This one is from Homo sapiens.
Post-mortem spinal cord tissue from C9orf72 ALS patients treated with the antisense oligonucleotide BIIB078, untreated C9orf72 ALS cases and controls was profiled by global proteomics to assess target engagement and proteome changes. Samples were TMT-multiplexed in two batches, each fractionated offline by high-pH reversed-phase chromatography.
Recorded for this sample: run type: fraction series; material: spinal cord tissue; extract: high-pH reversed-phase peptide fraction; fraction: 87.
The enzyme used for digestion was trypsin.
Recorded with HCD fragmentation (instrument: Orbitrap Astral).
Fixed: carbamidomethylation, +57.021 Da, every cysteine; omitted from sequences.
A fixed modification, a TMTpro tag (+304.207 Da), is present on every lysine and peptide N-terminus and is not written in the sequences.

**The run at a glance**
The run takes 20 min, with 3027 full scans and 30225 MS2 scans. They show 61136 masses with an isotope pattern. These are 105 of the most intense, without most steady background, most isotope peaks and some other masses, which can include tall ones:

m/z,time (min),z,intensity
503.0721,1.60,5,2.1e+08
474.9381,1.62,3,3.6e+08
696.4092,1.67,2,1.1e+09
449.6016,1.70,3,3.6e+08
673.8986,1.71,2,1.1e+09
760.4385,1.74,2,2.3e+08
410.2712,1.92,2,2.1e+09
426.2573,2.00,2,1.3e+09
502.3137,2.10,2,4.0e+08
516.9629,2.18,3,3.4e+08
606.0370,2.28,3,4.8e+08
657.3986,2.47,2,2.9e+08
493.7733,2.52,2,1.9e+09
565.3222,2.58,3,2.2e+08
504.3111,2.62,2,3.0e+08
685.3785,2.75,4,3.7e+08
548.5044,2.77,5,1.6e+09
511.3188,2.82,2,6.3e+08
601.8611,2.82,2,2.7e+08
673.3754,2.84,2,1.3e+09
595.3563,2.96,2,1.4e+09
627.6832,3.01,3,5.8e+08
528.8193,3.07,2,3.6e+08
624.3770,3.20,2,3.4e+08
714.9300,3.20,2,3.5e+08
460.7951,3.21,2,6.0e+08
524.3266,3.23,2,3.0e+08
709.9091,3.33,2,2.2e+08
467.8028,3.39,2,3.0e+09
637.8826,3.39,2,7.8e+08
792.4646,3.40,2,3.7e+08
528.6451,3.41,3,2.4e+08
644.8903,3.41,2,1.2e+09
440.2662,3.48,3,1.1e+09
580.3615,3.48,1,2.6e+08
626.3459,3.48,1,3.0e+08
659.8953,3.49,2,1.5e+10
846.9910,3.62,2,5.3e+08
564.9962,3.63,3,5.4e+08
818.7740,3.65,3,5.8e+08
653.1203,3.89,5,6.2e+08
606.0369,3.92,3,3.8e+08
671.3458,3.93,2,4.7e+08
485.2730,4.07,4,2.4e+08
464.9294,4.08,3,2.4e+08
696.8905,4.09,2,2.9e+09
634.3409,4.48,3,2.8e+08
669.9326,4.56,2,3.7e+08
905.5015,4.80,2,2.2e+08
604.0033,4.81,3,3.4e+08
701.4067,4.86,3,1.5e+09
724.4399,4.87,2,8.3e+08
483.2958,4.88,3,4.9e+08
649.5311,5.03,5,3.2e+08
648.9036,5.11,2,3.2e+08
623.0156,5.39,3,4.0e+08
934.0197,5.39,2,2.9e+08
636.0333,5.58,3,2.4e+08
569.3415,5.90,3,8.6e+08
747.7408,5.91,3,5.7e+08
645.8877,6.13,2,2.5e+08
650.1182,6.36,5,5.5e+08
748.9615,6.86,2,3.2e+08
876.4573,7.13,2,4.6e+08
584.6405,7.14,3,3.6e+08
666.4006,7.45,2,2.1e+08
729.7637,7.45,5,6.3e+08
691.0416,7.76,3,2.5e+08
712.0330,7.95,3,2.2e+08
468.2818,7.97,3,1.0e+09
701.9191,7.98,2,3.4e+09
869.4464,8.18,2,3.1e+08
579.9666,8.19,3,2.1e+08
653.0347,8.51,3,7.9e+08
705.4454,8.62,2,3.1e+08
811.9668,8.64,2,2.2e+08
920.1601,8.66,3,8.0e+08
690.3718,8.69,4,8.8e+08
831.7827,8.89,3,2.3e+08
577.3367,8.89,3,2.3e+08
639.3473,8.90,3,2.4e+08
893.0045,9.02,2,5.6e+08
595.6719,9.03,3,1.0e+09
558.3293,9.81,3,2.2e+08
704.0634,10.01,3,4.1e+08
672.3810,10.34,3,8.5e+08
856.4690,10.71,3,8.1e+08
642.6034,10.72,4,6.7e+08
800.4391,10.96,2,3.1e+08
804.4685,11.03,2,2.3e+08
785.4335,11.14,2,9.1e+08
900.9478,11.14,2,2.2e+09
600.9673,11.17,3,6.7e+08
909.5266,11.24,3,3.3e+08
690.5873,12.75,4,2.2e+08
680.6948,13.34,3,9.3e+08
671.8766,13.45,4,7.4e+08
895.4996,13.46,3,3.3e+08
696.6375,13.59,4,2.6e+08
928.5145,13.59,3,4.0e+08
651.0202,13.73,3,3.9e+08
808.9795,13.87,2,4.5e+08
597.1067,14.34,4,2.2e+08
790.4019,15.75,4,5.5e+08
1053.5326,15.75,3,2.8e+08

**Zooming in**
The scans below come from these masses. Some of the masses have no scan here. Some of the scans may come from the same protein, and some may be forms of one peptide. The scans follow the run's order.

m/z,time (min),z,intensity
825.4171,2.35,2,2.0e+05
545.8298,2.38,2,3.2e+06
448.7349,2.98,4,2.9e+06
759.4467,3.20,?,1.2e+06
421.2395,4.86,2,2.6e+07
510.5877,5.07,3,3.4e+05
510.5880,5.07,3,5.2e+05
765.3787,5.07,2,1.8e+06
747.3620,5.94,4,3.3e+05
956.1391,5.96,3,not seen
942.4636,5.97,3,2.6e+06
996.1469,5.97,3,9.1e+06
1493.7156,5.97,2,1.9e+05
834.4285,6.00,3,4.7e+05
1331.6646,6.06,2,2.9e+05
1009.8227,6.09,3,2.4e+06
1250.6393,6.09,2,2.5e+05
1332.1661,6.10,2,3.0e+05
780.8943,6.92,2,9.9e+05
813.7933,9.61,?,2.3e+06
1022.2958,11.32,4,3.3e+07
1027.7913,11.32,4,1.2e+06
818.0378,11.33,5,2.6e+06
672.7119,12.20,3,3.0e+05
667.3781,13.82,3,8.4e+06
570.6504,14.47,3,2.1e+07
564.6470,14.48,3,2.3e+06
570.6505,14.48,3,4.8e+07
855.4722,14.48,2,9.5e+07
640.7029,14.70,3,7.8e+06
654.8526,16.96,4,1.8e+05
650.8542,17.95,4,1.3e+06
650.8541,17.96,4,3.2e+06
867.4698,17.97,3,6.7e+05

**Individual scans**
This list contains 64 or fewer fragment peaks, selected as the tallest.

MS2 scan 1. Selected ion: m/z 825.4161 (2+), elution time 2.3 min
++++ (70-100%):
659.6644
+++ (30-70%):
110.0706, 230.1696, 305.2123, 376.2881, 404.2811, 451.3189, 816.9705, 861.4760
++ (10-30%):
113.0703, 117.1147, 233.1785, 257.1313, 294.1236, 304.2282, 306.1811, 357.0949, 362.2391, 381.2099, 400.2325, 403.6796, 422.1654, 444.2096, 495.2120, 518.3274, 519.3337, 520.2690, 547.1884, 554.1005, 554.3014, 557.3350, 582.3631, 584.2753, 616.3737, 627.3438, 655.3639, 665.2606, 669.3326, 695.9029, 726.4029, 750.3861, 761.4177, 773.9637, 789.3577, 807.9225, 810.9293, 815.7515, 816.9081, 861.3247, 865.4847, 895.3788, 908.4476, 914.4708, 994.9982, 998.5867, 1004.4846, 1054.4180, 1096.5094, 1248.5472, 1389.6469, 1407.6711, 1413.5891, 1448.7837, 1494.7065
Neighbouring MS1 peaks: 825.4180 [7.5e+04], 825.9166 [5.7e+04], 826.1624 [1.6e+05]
Sequences that fit: {"VNQDM(+15.99)CMK": "99%"}
Source protein: Lambda-crystallin homolog (CRYL1, Q9Y2S2)
What each peak is:
451.3189: y1
582.3631: y2
404.2811: b1
518.3274: b2
761.4177: b4
908.4476: b5
1004.4846: b6-CH4SO
376.2881: a1
816.9081: precursor-NH3^2
305.2123: tag ion

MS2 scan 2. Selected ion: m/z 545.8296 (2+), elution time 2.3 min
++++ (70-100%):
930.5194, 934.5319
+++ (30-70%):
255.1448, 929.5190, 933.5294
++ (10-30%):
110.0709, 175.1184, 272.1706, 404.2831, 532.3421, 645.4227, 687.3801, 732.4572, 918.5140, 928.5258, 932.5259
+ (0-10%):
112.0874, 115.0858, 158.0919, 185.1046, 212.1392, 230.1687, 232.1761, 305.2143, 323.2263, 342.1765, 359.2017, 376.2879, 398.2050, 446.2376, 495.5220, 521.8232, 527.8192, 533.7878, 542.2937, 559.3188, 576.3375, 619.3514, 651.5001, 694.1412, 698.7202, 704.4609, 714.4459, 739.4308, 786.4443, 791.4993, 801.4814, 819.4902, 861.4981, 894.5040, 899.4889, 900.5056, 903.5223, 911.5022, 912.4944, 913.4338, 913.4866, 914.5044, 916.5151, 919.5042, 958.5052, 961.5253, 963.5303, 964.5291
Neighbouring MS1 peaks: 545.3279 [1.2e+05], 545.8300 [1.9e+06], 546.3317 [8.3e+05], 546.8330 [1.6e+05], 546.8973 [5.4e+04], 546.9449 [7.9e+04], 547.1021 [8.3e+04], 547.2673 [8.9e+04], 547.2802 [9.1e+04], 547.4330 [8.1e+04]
Sequences that fit: {"VQLSSPR": "99%"}
Source protein: Alpha-mannosidase 2C1 (MAN2C1, Q9NTJ4)
What each peak is:
175.1184: y1
272.1706: y2
359.2017: y3
446.2376: y4
559.3188: y5
687.3801: y6
404.2831: b1
532.3421: b2
645.4227: b3
732.4572: b4
819.4902: b5
158.0919: y1-NH3
255.1448: y2-NH3
342.1765: y3-NH3
542.2937: y5-NH3
714.4459: b4-H2O
801.4814: b5-H2O
376.2879: a1
704.4609: a4
791.4993: a5
112.0874: immonium R-NH3
305.2143: tag ion

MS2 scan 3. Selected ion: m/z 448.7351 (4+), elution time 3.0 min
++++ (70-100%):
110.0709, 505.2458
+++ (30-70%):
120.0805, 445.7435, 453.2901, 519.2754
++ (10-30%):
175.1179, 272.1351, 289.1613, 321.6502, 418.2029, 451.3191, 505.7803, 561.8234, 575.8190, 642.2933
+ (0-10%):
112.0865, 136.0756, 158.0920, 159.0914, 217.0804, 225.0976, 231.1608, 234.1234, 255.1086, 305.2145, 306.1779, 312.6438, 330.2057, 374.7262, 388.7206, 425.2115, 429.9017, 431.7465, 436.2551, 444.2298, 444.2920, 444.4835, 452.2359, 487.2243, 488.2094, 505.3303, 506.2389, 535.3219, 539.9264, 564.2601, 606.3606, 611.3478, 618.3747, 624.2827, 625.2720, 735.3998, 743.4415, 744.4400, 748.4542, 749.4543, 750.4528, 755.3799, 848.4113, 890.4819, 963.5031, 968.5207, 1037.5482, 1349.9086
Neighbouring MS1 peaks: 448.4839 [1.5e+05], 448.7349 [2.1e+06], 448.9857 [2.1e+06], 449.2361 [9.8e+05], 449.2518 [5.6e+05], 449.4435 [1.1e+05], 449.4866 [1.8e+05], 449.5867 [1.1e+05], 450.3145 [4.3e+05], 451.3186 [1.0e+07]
Sequences that fit: {"RWENFIHSENR": "99%"}
Source protein: Casein kinase II subunit alpha' (CSNK2A2, P19784)
What each peak is:
175.1179: y1
289.1613: y2
418.2029: y3
642.2933: y5
321.6502: y5^2
755.3799: y6
231.1608: b1^2
388.7206: b3^2
890.4819: b4
445.7435: b4^2
1037.5482: b5
519.2754: b5^2
575.8190: b6^2
429.9017: b7^3
158.0920: y1-NH3
272.1351: y2-NH3
487.2243: y4-H2O
488.2094: y4-NH3
624.2827: y5-H2O
625.2720: y5-NH3
312.6438: y5-H2O^2
564.2601: y9-H2O^2
444.2298: precursor-H2O^4
444.4835: precursor-NH3^4
217.0804: int. SE
225.0976: int. HS
110.0709: immonium H
112.0865: immonium R-NH3
120.0805: immonium F
159.0914: immonium W
305.2145: tag ion

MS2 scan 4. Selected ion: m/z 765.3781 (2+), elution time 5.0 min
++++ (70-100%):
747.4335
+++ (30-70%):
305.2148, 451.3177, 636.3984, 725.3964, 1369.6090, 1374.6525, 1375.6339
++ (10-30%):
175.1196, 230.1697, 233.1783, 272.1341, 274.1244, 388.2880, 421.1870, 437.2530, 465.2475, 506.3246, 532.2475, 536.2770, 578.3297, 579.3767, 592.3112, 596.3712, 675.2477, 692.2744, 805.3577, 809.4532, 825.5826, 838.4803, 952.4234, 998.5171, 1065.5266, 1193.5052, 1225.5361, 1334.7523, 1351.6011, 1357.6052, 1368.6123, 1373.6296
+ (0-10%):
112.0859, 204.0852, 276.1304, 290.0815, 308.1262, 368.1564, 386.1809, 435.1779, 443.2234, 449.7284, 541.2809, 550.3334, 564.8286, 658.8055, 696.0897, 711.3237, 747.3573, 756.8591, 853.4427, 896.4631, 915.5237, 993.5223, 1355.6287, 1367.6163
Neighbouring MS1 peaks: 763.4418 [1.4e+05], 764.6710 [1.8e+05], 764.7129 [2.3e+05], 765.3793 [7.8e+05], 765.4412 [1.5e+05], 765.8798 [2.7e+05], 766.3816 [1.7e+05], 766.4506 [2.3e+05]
Sequences that fit: {"CIFICENNR": "99%"}
Source protein: Pyruvate dehydrogenase E1 component subunit alpha, somatic form, mitochondrial (PDHA1, P08559)
What each peak is:
175.1196: y1
532.2475: y4
692.2744: y5
805.3577: y6
952.4234: y7
1065.5266: y8
465.2475: b1
578.3297: b2
725.3964: b3
838.4803: b4
998.5171: b5
1355.6287: b8
272.1341: y2-NH3
386.1809: y3-NH3
675.2477: y5-NH3
437.2530: a1
550.3334: a2
756.8591: precursor-NH3^2
421.1870: int. FIC
112.0859: immonium R-NH3
305.2148: tag ion

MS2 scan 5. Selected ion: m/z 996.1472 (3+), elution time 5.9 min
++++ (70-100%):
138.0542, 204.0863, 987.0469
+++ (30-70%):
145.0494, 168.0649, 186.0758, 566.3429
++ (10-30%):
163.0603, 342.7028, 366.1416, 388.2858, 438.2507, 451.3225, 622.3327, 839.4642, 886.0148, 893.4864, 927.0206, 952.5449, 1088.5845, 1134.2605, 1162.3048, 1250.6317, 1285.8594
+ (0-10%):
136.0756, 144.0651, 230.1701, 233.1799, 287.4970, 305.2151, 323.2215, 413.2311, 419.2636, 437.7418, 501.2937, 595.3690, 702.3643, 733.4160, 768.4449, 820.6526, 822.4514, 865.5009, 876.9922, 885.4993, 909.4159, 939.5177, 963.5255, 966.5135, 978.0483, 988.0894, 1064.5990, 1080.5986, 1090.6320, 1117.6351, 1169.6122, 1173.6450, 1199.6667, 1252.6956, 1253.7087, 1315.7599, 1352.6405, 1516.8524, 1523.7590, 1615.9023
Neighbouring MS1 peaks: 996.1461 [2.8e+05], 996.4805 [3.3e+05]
Sequences that fit: {"N(+1216.42)VTAQICIDK": "90%"}
Source protein: Collagen alpha-1(VI) chain (COL6A1, P12109)
What each peak is:
451.3225: y1
566.3429: y2
839.4642: y4
952.5449: y5
1080.5986: y6
1252.6956: y8
419.2636: b1
822.4514: y4-NH3
501.2937: b2-NH3
138.0542: oxonium HexNAc fragment
144.0651: oxonium HexNAc fragment
168.0649: oxonium HexNAc-2H2O
186.0758: oxonium HexNAc-H2O
204.0863: oxonium HexNAc
366.1416: oxonium HexHexNAc
885.4993: Y0^2
987.0469: Y1^2
1088.5845: Y2^2
1169.6122: Y3^2
1250.6317: Y4^2
305.2151: tag ion
1253.7087: y8 M+1

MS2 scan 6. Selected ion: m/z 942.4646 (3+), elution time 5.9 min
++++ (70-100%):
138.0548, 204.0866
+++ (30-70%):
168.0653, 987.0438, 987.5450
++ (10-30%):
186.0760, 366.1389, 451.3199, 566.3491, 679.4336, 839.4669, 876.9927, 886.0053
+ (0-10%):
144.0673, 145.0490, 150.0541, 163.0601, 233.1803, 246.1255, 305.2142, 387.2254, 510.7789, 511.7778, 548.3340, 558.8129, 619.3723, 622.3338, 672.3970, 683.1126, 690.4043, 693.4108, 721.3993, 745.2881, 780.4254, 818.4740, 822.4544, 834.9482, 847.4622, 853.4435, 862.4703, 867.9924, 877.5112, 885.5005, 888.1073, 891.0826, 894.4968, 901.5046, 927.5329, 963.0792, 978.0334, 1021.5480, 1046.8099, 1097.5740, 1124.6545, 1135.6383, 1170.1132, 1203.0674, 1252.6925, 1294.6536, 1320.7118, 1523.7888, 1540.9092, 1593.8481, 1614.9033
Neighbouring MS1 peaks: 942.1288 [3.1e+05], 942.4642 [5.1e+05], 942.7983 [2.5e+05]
Sequences that fit: {"N(+1054.37)VTAQICIDK at M+1": "90%"}
Source protein: Collagen alpha-1(VI) chain (COL6A1, P12109)
What each peak is:
451.3199: y1
566.3491: y2
679.4336: y3
839.4669: y4
1252.6925: y8
619.3723: b3
690.4043: b4
818.4740: b5
548.3340: y2-H2O
672.3970: b4-H2O
138.0548: oxonium HexNAc fragment
144.0673: oxonium HexNAc fragment
168.0653: oxonium HexNAc-2H2O
186.0760: oxonium HexNAc-H2O
204.0866: oxonium HexNAc
366.1389: oxonium HexHexNAc
885.5005: Y0^2
888.1073: Y5^3
987.0438: Y1^2
305.2142: tag ion
886.0053: Y0^2 M+1
987.5450: Y1^2 M+1

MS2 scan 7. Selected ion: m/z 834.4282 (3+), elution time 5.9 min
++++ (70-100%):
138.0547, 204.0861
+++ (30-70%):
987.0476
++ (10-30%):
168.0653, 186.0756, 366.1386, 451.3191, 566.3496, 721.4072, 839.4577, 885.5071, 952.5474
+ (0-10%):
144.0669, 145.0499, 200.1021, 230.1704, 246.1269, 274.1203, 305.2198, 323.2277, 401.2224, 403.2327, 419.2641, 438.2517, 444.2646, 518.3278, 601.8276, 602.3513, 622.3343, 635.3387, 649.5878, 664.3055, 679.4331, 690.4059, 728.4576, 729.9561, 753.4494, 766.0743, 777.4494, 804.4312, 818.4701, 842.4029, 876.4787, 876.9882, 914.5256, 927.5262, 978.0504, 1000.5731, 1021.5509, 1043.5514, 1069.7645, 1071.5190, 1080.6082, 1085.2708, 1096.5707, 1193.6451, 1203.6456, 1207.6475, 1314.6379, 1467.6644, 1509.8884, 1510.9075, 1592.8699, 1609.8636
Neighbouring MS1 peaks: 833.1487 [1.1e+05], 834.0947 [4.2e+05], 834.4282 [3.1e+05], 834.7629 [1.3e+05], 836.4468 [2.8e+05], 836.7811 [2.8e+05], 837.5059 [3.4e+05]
Sequences that fit: {"N(+730.26)VTAQICIDK at M+1": "90%"}
Source protein: Collagen alpha-1(VI) chain (COL6A1, P12109)
What each peak is:
451.3191: y1
566.3496: y2
679.4331: y3
839.4577: y4
952.5474: y5
1080.6082: y6
419.2641: b1
518.3278: b2
690.4059: b4
818.4701: b5
602.3513: b3-NH3
914.5256: b6-NH3
138.0547: oxonium HexNAc fragment
144.0669: oxonium HexNAc fragment
168.0653: oxonium HexNAc-2H2O
186.0756: oxonium HexNAc-H2O
204.0861: oxonium HexNAc
366.1386: oxonium HexHexNAc
885.5071: Y0^2
987.0476: Y1^2
200.1021: int. AQ
246.1269: int. IC-CO
274.1203: int. IC

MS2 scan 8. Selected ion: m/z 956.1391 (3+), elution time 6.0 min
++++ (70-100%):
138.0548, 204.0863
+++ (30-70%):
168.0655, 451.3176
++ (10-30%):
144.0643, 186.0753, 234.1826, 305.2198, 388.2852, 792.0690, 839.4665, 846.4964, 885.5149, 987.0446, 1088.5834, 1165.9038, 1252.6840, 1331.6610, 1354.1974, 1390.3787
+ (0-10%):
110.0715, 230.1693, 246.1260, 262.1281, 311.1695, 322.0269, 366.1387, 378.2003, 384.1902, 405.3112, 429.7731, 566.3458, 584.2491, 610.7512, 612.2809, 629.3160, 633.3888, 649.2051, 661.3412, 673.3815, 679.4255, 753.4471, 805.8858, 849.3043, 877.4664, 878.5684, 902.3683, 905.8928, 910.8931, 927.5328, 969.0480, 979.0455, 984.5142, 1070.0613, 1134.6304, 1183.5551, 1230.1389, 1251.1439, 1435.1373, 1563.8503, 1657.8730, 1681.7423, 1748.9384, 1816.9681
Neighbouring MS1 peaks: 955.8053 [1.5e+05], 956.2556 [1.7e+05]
Sequences that fit: {"N(+1095.40)VTAQICIDK at M+1": "90%"}
Source protein: Collagen alpha-1(VI) chain (COL6A1, P12109)
What each peak is:
451.3176: y1
566.3458: y2
679.4255: y3
839.4665: y4
1252.6840: y8
673.3815: b4-NH3
138.0548: oxonium HexNAc fragment
144.0643: oxonium HexNAc fragment
168.0655: oxonium HexNAc-2H2O
186.0753: oxonium HexNAc-H2O
204.0863: oxonium HexNAc
366.1387: oxonium HexHexNAc
885.5149: Y0^2
987.0446: Y1^2
1088.5834: Y2^2
1331.6610: Y5^2

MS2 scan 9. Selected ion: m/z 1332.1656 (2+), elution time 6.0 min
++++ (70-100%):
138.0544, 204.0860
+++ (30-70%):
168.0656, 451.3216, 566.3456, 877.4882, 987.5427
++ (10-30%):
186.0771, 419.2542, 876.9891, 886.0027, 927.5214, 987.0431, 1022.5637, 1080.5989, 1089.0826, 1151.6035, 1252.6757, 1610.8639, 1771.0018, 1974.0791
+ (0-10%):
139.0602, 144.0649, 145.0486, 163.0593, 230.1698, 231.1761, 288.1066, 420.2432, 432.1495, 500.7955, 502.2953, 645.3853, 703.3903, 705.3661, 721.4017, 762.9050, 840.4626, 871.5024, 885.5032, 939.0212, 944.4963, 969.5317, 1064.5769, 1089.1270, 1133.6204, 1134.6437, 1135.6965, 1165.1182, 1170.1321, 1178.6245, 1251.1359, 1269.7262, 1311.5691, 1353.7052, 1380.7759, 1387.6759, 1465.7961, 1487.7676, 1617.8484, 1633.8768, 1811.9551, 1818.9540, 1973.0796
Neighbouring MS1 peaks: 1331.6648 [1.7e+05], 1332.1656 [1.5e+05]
Sequences that fit: {"N(+892.32)VTAQICIDK at M+1": "90%"}
Source protein: Collagen alpha-1(VI) chain (COL6A1, P12109)
What each peak is:
451.3216: y1
566.3456: y2
1080.5989: y6
1252.6757: y8
419.2542: b1
1133.6204: y7-H2O
138.0544: oxonium HexNAc fragment
144.0649: oxonium HexNAc fragment
168.0656: oxonium HexNAc-2H2O
186.0771: oxonium HexNAc-H2O
204.0860: oxonium HexNAc
885.5032: Y0^2
987.0431: Y1^2
1973.0796: Y1
886.0027: Y0^2 M+1
987.5427: Y1^2 M+1
1974.0791: Y1 M+1

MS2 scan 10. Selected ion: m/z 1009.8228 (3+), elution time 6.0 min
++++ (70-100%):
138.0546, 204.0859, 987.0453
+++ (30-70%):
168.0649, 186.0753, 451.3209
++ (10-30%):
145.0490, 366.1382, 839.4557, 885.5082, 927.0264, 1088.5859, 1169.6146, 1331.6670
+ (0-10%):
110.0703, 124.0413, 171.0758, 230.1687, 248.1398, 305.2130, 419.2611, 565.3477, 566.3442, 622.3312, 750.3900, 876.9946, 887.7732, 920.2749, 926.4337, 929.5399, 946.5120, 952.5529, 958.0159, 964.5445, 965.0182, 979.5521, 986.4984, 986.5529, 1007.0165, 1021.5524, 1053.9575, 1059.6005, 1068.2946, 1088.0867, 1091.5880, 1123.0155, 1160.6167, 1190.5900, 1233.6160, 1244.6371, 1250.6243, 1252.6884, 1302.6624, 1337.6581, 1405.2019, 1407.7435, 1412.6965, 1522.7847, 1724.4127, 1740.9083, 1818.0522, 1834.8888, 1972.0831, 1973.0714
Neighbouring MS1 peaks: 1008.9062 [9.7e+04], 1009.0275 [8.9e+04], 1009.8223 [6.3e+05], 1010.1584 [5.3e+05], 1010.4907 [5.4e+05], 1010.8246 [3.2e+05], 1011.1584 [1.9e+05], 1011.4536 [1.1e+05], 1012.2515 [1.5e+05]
Sequences that fit: {"N(+1257.45)VTAQICIDK": "90%"}
Source protein: Collagen alpha-1(VI) chain (COL6A1, P12109)
What each peak is:
451.3209: y1
566.3442: y2
839.4557: y4
952.5529: y5
1252.6884: y8
419.2611: b1
1091.5880: b7
1302.6624: b9-NH3
138.0546: oxonium HexNAc fragment
168.0649: oxonium HexNAc-2H2O
186.0753: oxonium HexNAc-H2O
204.0859: oxonium HexNAc
366.1382: oxonium HexHexNAc
885.5082: Y0^2
987.0453: Y1^2
1088.5859: Y2^2
1169.6146: Y3^2
1250.6243: Y4^2
1331.6670: Y5^2
1973.0714: Y1
305.2130: tag ion

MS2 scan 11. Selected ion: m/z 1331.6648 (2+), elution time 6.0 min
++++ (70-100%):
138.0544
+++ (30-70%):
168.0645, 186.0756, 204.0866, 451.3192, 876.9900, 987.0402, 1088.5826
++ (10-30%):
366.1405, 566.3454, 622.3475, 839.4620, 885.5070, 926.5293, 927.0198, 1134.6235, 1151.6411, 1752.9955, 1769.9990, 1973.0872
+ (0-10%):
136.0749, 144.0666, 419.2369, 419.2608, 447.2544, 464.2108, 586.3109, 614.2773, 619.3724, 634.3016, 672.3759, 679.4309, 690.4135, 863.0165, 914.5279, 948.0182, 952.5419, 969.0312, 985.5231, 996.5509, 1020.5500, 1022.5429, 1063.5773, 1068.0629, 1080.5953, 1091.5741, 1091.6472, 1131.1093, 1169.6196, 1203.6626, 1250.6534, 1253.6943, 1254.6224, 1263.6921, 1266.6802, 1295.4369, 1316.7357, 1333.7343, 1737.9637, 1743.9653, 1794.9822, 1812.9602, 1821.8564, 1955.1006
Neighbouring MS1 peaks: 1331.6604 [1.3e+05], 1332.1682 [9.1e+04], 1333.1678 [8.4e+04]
Sequences that fit: {"N(+892.32)VTAQICIDK": "90%"}
Source protein: Collagen alpha-1(VI) chain (COL6A1, P12109)
What each peak is:
451.3192: y1
566.3454: y2
679.4309: y3
839.4620: y4
952.5419: y5
1080.5953: y6
1151.6411: y7
419.2608: b1
619.3724: b3
690.4135: b4
1091.5741: b7
1063.5773: y6-NH3
1134.6235: y7-NH3
1333.7343: y9-H2O
914.5279: b6-NH3
138.0544: oxonium HexNAc fragment
144.0666: oxonium HexNAc fragment
168.0645: oxonium HexNAc-2H2O
186.0756: oxonium HexNAc-H2O
204.0866: oxonium HexNAc
366.1405: oxonium HexHexNAc
885.5070: Y0^2
987.0402: Y1^2
1088.5826: Y2^2
1169.6196: Y3^2
1250.6534: Y4^2
1769.9990: Y0
1973.0872: Y1

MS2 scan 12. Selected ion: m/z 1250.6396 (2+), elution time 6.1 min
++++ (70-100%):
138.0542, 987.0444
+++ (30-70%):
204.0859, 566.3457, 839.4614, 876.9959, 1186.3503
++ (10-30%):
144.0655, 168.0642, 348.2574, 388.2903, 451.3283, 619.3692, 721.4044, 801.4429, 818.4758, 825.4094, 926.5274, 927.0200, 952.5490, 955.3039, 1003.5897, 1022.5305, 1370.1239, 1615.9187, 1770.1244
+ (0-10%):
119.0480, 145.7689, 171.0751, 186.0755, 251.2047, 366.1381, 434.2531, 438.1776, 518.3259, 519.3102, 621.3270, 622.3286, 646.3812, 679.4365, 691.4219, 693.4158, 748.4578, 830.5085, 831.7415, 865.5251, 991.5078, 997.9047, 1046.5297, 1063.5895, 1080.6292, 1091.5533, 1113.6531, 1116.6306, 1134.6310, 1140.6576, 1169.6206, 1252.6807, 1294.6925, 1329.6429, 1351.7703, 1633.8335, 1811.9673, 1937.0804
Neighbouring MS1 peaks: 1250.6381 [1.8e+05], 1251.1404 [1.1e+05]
Sequences that fit: {"N(+730.26)VTAQICIDK": "90%"}
Source protein: Collagen alpha-1(VI) chain (COL6A1, P12109)
What each peak is:
451.3283: y1
566.3457: y2
679.4365: y3
839.4614: y4
952.5490: y5
1252.6807: y8
1351.7703: y9
518.3259: b2
619.3692: b3
818.4758: b5
1063.5895: y6-NH3
1134.6310: y7-NH3
801.4429: b5-NH3
138.0542: oxonium HexNAc fragment
144.0655: oxonium HexNAc fragment
168.0642: oxonium HexNAc-2H2O
186.0755: oxonium HexNAc-H2O
204.0859: oxonium HexNAc
366.1381: oxonium HexHexNAc
987.0444: Y1^2
1169.6206: Y3^2

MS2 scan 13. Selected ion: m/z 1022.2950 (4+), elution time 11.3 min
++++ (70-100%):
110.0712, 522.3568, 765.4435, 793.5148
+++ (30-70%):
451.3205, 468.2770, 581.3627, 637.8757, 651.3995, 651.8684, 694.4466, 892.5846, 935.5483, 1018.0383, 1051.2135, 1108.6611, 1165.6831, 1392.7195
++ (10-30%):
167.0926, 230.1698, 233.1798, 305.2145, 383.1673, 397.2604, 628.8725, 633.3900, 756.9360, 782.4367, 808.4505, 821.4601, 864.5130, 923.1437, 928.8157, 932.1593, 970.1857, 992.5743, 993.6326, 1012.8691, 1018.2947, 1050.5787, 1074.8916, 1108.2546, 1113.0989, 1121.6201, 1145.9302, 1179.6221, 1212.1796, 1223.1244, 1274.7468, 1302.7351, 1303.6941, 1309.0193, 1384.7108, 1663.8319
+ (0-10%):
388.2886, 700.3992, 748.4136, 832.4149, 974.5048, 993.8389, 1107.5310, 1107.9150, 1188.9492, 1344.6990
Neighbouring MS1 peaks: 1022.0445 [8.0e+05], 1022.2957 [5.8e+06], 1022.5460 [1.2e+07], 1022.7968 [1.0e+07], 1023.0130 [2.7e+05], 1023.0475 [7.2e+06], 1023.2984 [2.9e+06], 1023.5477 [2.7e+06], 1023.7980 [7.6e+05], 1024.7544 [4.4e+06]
Sequences that fit: {"YLIVVTDGHPLEGYKEPCGGLEDAVNEAK": "99%"}
Source protein: Collagen alpha-1(VI) chain (COL6A1, P12109)
What each peak is:
451.3205: y1
522.3568: y2
651.3995: y3
765.4435: y4
864.5130: y5
935.5483: y6
1050.5787: y7
1179.6221: y8
1663.8319: y13
832.4149: y13^2
1113.0989: y15^2
1223.1244: y17^2
1392.7195: y20^2
928.8157: y20^3
974.5048: y21^3
468.2770: b1
581.3627: b2
694.4466: b3
793.5148: b4
892.5846: b5
993.6326: b6
1108.6611: b7
1165.6831: b8
1302.7351: b9
651.8684: b9^2
700.3992: b10^2
756.9360: b11^2
821.4601: b12^2
1212.1796: b16^2
808.4505: b16^3
932.1593: b20^3
1012.8691: b22^3
1051.2135: b23^3
1074.8916: b24^3
1107.9150: b25^3
1145.9302: b26^3
1188.9492: b27^3
633.3900: y3-H2O
748.4136: y4-NH3
1274.7468: a9
1018.0383: precursor-NH3^4
782.4367: int. EGYK
992.5743: int. PLEGYK
110.0712: immonium H
305.2145: tag ion
1018.2947: precursor-NH3^4 M+1
1108.2546: b25^3 M+1

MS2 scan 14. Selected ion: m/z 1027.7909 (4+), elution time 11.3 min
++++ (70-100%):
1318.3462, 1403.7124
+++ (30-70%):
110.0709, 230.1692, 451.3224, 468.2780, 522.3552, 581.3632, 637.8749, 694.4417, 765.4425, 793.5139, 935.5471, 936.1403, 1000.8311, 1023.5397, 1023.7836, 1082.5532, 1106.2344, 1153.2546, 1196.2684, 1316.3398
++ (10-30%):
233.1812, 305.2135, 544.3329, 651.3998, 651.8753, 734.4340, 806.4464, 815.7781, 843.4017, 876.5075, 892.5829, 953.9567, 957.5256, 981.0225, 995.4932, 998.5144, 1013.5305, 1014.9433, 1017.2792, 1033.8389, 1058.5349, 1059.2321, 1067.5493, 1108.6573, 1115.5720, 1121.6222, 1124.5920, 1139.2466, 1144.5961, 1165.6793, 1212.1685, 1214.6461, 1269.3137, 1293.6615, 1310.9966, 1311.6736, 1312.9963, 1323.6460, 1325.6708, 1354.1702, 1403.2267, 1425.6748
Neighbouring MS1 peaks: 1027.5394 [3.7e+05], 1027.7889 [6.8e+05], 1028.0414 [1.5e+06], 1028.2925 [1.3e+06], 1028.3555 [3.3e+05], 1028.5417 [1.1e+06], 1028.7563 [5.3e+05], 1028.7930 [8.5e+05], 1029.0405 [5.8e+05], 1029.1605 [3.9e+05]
Against scan 13, this peptide measures about 21.98 Da heavier. The peaks in common include scan 13's b8, b9^2, b16^2, y1, y2, y3, y4 and y6. Moved by the same mass, divided by the ion's charge: that scan's b23^3 to 1058.5349, b26^3 to 1153.2546, b27^3 to 1196.2684, y13^2 to 843.4017, y20^2 to 1403.7124.
Sequences that fit: {"YLIVVTDGHPLEGYKEPCGGLEDAVNEAK and a sodium ion in place of a proton (+21.982 Da), position not fixed by the fragments": "90%"}
Source protein: Collagen alpha-1(VI) chain (COL6A1, P12109)
What each peak is:
451.3224: y1
522.3552: y2
651.3998: y3
765.4425: y4
935.5471: y6
843.4017: y13^2
1403.7124: y20^2
936.1403: y20^3
1000.8311: y22^3
468.2780: b1
581.3632: b2
694.4417: b3
793.5139: b4
892.5829: b5
1108.6573: b7
1165.6793: b8
651.8753: b9^2
1212.1685: b16^2
1058.5349: b23^3
1153.2546: b26^3
1196.2684: b27^3
1115.5720: y15-NH3^2
1023.5397: precursor-NH3^4
110.0709: immonium H
305.2135: tag ion
1023.7836: precursor-NH3^4 M+1

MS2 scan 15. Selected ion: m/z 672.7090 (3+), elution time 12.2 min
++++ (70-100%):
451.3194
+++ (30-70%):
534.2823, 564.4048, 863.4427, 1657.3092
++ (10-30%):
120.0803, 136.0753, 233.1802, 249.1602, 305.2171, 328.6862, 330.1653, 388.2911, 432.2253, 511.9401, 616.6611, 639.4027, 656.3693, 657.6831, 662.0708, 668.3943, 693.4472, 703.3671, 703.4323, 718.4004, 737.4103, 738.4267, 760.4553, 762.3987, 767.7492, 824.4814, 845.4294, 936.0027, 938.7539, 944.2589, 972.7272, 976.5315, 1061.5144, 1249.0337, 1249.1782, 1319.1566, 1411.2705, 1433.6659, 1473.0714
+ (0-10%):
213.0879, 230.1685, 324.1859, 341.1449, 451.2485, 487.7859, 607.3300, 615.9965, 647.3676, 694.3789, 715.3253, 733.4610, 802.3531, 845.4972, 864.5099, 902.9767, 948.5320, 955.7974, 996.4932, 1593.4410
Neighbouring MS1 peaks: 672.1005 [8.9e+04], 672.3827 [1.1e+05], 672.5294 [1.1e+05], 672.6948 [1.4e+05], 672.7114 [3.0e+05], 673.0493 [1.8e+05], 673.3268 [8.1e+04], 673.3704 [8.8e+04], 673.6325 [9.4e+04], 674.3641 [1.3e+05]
Sequences that fit: {"NDLDTLLSM(+15.99)EIK": "99%"}
Source protein: Engulfment and cell motility protein 1 (ELMO1, Q92556)
What each peak is:
451.3194: y1
564.4048: y2
693.4472: y3
534.2823: b2
647.3676: b3
762.3987: b4
863.4427: b5
976.5315: b6
845.4294: b5-H2O
948.5320: a6
330.1653: int. LDT
305.2171: tag ion

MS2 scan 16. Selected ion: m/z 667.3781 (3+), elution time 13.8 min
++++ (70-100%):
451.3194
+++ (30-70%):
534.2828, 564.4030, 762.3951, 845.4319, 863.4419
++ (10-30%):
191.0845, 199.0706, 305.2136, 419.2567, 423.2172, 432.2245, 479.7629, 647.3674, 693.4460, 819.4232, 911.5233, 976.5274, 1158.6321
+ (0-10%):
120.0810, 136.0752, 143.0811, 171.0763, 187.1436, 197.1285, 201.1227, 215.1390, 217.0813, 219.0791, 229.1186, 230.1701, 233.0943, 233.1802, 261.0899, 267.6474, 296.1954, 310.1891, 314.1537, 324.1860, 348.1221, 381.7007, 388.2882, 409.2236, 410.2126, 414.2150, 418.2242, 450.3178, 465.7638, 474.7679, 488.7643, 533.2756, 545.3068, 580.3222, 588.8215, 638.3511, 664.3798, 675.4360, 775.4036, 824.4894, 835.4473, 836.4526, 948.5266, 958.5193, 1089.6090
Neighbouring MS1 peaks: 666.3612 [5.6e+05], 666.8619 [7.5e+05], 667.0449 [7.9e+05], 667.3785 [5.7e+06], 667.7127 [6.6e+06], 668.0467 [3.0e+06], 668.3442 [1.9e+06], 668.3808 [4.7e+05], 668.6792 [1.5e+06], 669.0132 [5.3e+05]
Against scan 15, this peptide measures about 15.99 Da lighter. The peaks in common include that scan's b2, b3, b4, b5, b6, y1, y2 and y3.
Sequences that fit: {"NDLDTLLSMEIK": "99%"}
Source protein: Engulfment and cell motility protein 1 (ELMO1, Q92556)
What each peak is:
451.3194: y1
564.4030: y2
693.4460: y3
824.4894: y4
911.5233: y5
419.2567: b1
534.2828: b2
647.3674: b3
762.3951: b4
863.4419: b5
976.5274: b6
1089.6090: b7
675.4360: y3-H2O
845.4319: b5-H2O
958.5193: b6-H2O
1158.6321: b8-H2O
835.4473: a5
948.5266: a6
187.1436: int. TL-CO
191.0845: int. SM-CO
197.1285: int. TL-H2O
199.0706: int. DT-H2O
201.1227: int. LS
215.1390: int. TL
217.0813: int. DT
219.0791: int. SM
229.1186: int. DL
233.0943: int. ME-CO
261.0899: int. ME
348.1221: int. SME
305.2136: tag ion
836.4526: a5 M+1

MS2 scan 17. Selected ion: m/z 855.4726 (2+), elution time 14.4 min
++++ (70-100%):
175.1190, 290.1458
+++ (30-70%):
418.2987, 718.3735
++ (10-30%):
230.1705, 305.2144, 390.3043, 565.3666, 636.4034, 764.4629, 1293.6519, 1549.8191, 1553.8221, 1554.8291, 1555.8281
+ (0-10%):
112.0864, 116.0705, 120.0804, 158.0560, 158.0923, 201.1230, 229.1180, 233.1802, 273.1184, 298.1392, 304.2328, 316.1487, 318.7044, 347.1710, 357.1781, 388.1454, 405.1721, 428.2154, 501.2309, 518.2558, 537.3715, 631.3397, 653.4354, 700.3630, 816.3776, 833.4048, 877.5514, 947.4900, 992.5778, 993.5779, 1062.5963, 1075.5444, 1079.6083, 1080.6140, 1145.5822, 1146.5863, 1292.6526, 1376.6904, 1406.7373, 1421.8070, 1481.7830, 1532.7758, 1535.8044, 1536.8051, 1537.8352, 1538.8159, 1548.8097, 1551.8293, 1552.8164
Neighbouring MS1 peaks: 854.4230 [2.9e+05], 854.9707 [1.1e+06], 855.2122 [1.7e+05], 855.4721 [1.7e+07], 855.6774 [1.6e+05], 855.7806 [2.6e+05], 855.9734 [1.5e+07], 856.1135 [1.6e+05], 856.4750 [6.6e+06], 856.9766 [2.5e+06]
Sequences that fit: {"IFAQLDSIIDDR": "99%"}
Source protein: Lambda-crystallin homolog (CRYL1, Q9Y2S2)
What each peak is:
175.1190: y1
290.1458: y2
405.1721: y3
518.2558: y4
631.3397: y5
718.3735: y6
833.4048: y7
1145.5822: y10
1292.6526: y11
418.2987: b1
565.3666: b2
636.4034: b3
764.4629: b4
877.5514: b5
992.5778: b6
1079.6083: b7
158.0923: y1-NH3
273.1184: y2-NH3
388.1454: y3-NH3
501.2309: y4-NH3
700.3630: y6-H2O
816.3776: y7-NH3
390.3043: a1
537.3715: a2
201.1230: int. SI
229.1180: int. LD
298.1392: int. LDS-H2O
316.1487: int. LDS
347.1710: int. FAQ
357.1781: int. QLD
428.2154: int. AQLD
112.0864: immonium R-NH3
120.0804: immonium F
305.2144: tag ion
1080.6140: b7 M+1

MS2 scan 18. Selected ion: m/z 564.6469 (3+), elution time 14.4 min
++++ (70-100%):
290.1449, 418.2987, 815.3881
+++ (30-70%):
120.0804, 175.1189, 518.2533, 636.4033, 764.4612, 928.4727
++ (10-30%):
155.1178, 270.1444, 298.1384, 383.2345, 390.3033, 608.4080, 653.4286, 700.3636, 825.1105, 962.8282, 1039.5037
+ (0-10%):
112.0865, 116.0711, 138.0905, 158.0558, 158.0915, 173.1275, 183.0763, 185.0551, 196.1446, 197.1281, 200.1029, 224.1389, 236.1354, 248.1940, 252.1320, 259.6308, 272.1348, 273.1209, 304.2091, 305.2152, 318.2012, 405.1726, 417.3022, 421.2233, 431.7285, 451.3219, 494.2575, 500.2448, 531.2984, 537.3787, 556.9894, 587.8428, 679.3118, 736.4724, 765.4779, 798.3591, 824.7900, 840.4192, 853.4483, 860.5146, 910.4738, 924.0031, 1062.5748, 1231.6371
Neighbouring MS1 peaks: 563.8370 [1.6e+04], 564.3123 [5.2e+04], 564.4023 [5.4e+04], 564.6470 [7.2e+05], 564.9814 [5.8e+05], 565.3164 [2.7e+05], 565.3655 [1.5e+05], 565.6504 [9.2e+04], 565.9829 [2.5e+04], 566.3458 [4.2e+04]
Against scan 17, this peptide measures about 18.01 Da lighter. Recurring here: that scan's b1, b3, b4, y1, y2, y3 and y4. Shifted by that mass: that scan's y6 to 700.3636, y7 to 815.3881.
Sequences that fit: {"IFAQLDS(-18.01)IIDDR": "85%"}
Source protein: Lambda-crystallin homolog (CRYL1, Q9Y2S2)
What each peak is:
175.1189: y1
290.1449: y2
405.1726: y3
518.2533: y4
259.6308: y4^2
700.3636: y6
815.3881: y7
928.4727: y8
418.2987: b1
636.4033: b3
764.4612: b4
158.0915: y1-NH3
272.1348: y2-H2O
273.1209: y2-NH3
500.2448: y4-H2O
798.3591: y7-NH3
1039.5037: y9-NH3
860.5146: b5-NH3
390.3033: a1
608.4080: a3
185.0551: int. DS(-18.01)
200.1029: int. AQ
298.1384: int. LDS(-18.01)
112.0865: immonium R-NH3
120.0804: immonium F
305.2152: tag ion

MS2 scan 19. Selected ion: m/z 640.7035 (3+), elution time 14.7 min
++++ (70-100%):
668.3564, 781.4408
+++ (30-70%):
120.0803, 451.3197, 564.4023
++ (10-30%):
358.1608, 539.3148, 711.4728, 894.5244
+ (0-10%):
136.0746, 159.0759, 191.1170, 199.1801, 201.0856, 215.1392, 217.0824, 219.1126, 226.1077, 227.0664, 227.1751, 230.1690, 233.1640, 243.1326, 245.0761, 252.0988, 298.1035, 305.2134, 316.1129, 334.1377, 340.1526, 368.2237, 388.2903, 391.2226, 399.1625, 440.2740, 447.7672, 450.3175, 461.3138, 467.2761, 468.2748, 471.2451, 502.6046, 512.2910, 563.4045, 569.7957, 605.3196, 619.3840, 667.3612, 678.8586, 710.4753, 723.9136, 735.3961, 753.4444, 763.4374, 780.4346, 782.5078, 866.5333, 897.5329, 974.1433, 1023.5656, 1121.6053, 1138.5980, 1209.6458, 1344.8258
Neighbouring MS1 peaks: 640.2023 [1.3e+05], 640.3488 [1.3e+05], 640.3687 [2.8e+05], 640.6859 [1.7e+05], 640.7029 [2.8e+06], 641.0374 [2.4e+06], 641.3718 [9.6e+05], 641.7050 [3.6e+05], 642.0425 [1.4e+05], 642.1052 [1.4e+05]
Sequences that fit: {"YAELLEDAFLK": "99%"}
Source protein: Collagen alpha-1(VI) chain (COL6A1, P12109)
What each peak is:
451.3197: y1
564.4023: y2
711.4728: y3
782.5078: y4
897.5329: y5
468.2748: b1
539.3148: b2
668.3564: b3
781.4408: b4
894.5244: b5
1023.5656: b6
1138.5980: b7
763.4374: b4-H2O
753.4444: a4
866.5333: a5
191.1170: int. AF-CO
199.1801: int. LL-CO
201.0856: int. AE
215.1392: int. EL-CO
217.0824: int. ED-CO
219.1126: int. AF
227.0664: int. ED-H2O
227.1751: int. LL
243.1326: int. EL
245.0761: int. ED
298.1035: int. EDA-H2O
316.1129: int. EDA
334.1377: int. DAF
340.1526: int. LED-H2O
358.1608: int. LED
471.2451: int. LLED
120.0803: immonium F
136.0746: immonium Y
305.2134: tag ion

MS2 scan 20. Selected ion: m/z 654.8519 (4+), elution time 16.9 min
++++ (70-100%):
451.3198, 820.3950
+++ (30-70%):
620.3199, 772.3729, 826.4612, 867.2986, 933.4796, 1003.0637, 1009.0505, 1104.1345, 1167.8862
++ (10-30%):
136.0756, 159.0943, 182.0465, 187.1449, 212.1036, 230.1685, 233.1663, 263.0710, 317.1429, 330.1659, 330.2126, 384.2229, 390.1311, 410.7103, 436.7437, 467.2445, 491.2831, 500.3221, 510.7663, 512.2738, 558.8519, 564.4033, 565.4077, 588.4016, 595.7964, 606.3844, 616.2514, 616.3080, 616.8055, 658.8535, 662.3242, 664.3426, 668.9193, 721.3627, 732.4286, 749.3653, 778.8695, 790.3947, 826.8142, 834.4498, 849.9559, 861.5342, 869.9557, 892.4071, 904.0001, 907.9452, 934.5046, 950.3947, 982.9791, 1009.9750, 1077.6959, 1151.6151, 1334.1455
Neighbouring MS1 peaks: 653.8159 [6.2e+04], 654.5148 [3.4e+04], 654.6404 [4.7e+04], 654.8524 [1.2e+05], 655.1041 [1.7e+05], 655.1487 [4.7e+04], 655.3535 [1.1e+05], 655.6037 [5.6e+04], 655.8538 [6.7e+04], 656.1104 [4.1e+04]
Sequences that fit: {"DAEEAISQTIDTIVDM(+15.99)IK": "90%"}
Source protein: Collagen alpha-1(VI) chain (COL6A1, P12109)
What each peak is:
451.3198: y1
564.4033: y2
826.4612: y4
934.5046: y14^2
491.2831: b2
620.3199: b3
749.3653: b4
820.3950: b5
933.4796: b6
861.5342: y5-CH4SO
721.3627: a4
317.1429: int. SQT
330.1659: int. TID

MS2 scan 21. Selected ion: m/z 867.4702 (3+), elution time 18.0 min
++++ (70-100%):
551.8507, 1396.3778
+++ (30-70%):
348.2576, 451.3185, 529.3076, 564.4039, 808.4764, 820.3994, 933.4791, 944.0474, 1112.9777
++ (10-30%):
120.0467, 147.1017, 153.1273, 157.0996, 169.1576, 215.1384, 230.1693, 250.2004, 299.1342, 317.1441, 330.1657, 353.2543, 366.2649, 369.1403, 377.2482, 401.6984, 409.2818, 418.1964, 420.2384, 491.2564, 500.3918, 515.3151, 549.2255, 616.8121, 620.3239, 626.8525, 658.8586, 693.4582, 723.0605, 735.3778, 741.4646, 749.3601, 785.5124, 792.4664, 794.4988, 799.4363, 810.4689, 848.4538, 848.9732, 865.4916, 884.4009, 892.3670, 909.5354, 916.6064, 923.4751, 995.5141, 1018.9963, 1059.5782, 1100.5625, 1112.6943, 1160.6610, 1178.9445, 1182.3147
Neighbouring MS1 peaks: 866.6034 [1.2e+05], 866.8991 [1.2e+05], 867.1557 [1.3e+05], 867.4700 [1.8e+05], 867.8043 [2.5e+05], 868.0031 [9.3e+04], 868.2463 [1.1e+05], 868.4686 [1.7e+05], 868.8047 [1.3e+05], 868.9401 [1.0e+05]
Against scan 20, the neutral mass is about 15.99 Da lighter. Recurring here: that scan's b3, b4, b5, b6, y1 and y2. Moved by the same mass: scan 20's y4 to 810.4689.
Sequences that fit: {"DAEEAISQTIDTIVDMIK": "99%"}
Source protein: Collagen alpha-1(VI) chain (COL6A1, P12109)
What each peak is:
451.3185: y1
564.4039: y2
810.4689: y4
909.5354: y5
420.2384: b1
620.3239: b3
749.3601: b4
820.3994: b5
933.4791: b6
792.4664: y4-H2O
299.1342: int. SQT-H2O
317.1441: int. SQT
330.1657: int. TID

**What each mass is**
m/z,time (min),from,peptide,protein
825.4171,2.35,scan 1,VNQDM(+15.99)CMK,CRYL1
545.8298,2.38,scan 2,VQLSSPR,MAN2C1
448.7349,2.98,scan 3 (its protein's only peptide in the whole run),RWENFIHSENR,CSNK2A2 (rests on one peptide)
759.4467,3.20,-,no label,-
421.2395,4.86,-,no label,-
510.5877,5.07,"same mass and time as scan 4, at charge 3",CIFICENNR,PDHA1
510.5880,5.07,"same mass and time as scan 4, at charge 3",CIFICENNR,PDHA1
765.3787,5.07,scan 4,CIFICENNR,PDHA1
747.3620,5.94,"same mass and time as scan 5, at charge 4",N(+1216.42)VTAQICIDK,COL6A1
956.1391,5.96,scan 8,N(+1095.40)VTAQICIDK at M+1,COL6A1
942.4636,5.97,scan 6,N(+1054.37)VTAQICIDK at M+1,COL6A1
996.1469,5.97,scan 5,N(+1216.42)VTAQICIDK,COL6A1
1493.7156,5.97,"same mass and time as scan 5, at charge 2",N(+1216.42)VTAQICIDK,COL6A1
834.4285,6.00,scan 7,N(+730.26)VTAQICIDK at M+1,COL6A1
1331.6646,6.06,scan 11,N(+892.32)VTAQICIDK,COL6A1
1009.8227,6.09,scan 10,N(+1257.45)VTAQICIDK,COL6A1
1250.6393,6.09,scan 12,N(+730.26)VTAQICIDK,COL6A1
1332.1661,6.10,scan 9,N(+892.32)VTAQICIDK at M+1,COL6A1
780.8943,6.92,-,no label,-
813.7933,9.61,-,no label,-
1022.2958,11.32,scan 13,YLIVVTDGHPLEGYKEPCGGLEDAVNEAK,COL6A1
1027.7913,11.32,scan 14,"YLIVVTDGHPLEGYKEPCGGLEDAVNEAK, carrying a sodium ion in place of a proton (+21.982 Da) at an undetermined site",COL6A1
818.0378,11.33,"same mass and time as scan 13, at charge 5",YLIVVTDGHPLEGYKEPCGGLEDAVNEAK,COL6A1
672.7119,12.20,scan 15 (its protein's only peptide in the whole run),NDLDTLLSM(+15.99)EIK,ELMO1 (rests on one peptide)
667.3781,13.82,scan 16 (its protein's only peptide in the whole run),NDLDTLLSMEIK,ELMO1 (rests on one peptide)
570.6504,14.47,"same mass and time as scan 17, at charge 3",IFAQLDSIIDDR,CRYL1
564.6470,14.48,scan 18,IFAQLDS(-18.01)IIDDR,CRYL1
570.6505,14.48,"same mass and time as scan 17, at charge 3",IFAQLDSIIDDR,CRYL1
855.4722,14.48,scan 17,IFAQLDSIIDDR,CRYL1
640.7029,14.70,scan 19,YAELLEDAFLK,COL6A1
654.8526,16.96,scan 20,DAEEAISQTIDTIVDM(+15.99)IK,COL6A1
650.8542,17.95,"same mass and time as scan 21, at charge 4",DAEEAISQTIDTIVDMIK,COL6A1
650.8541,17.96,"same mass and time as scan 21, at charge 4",DAEEAISQTIDTIVDMIK,COL6A1
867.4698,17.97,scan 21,DAEEAISQTIDTIVDMIK,COL6A1

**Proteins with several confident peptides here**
- Scans 1, 17 and 18: 2 peptides of Lambda-crystallin homolog (CRYL1, Q9Y2S2). These scans cover residues 105-116 and 280-287 of its 319 residues.
- Scans 5, 6, 7, 8, 9, 10, 11, 12, 13, 14, 19, 20 and 21: 4 peptides of Collagen alpha-1(VI) chain (COL6A1, P12109). These scans cover residues 152-180, 223-240 and 793-813 of its 1028 residues.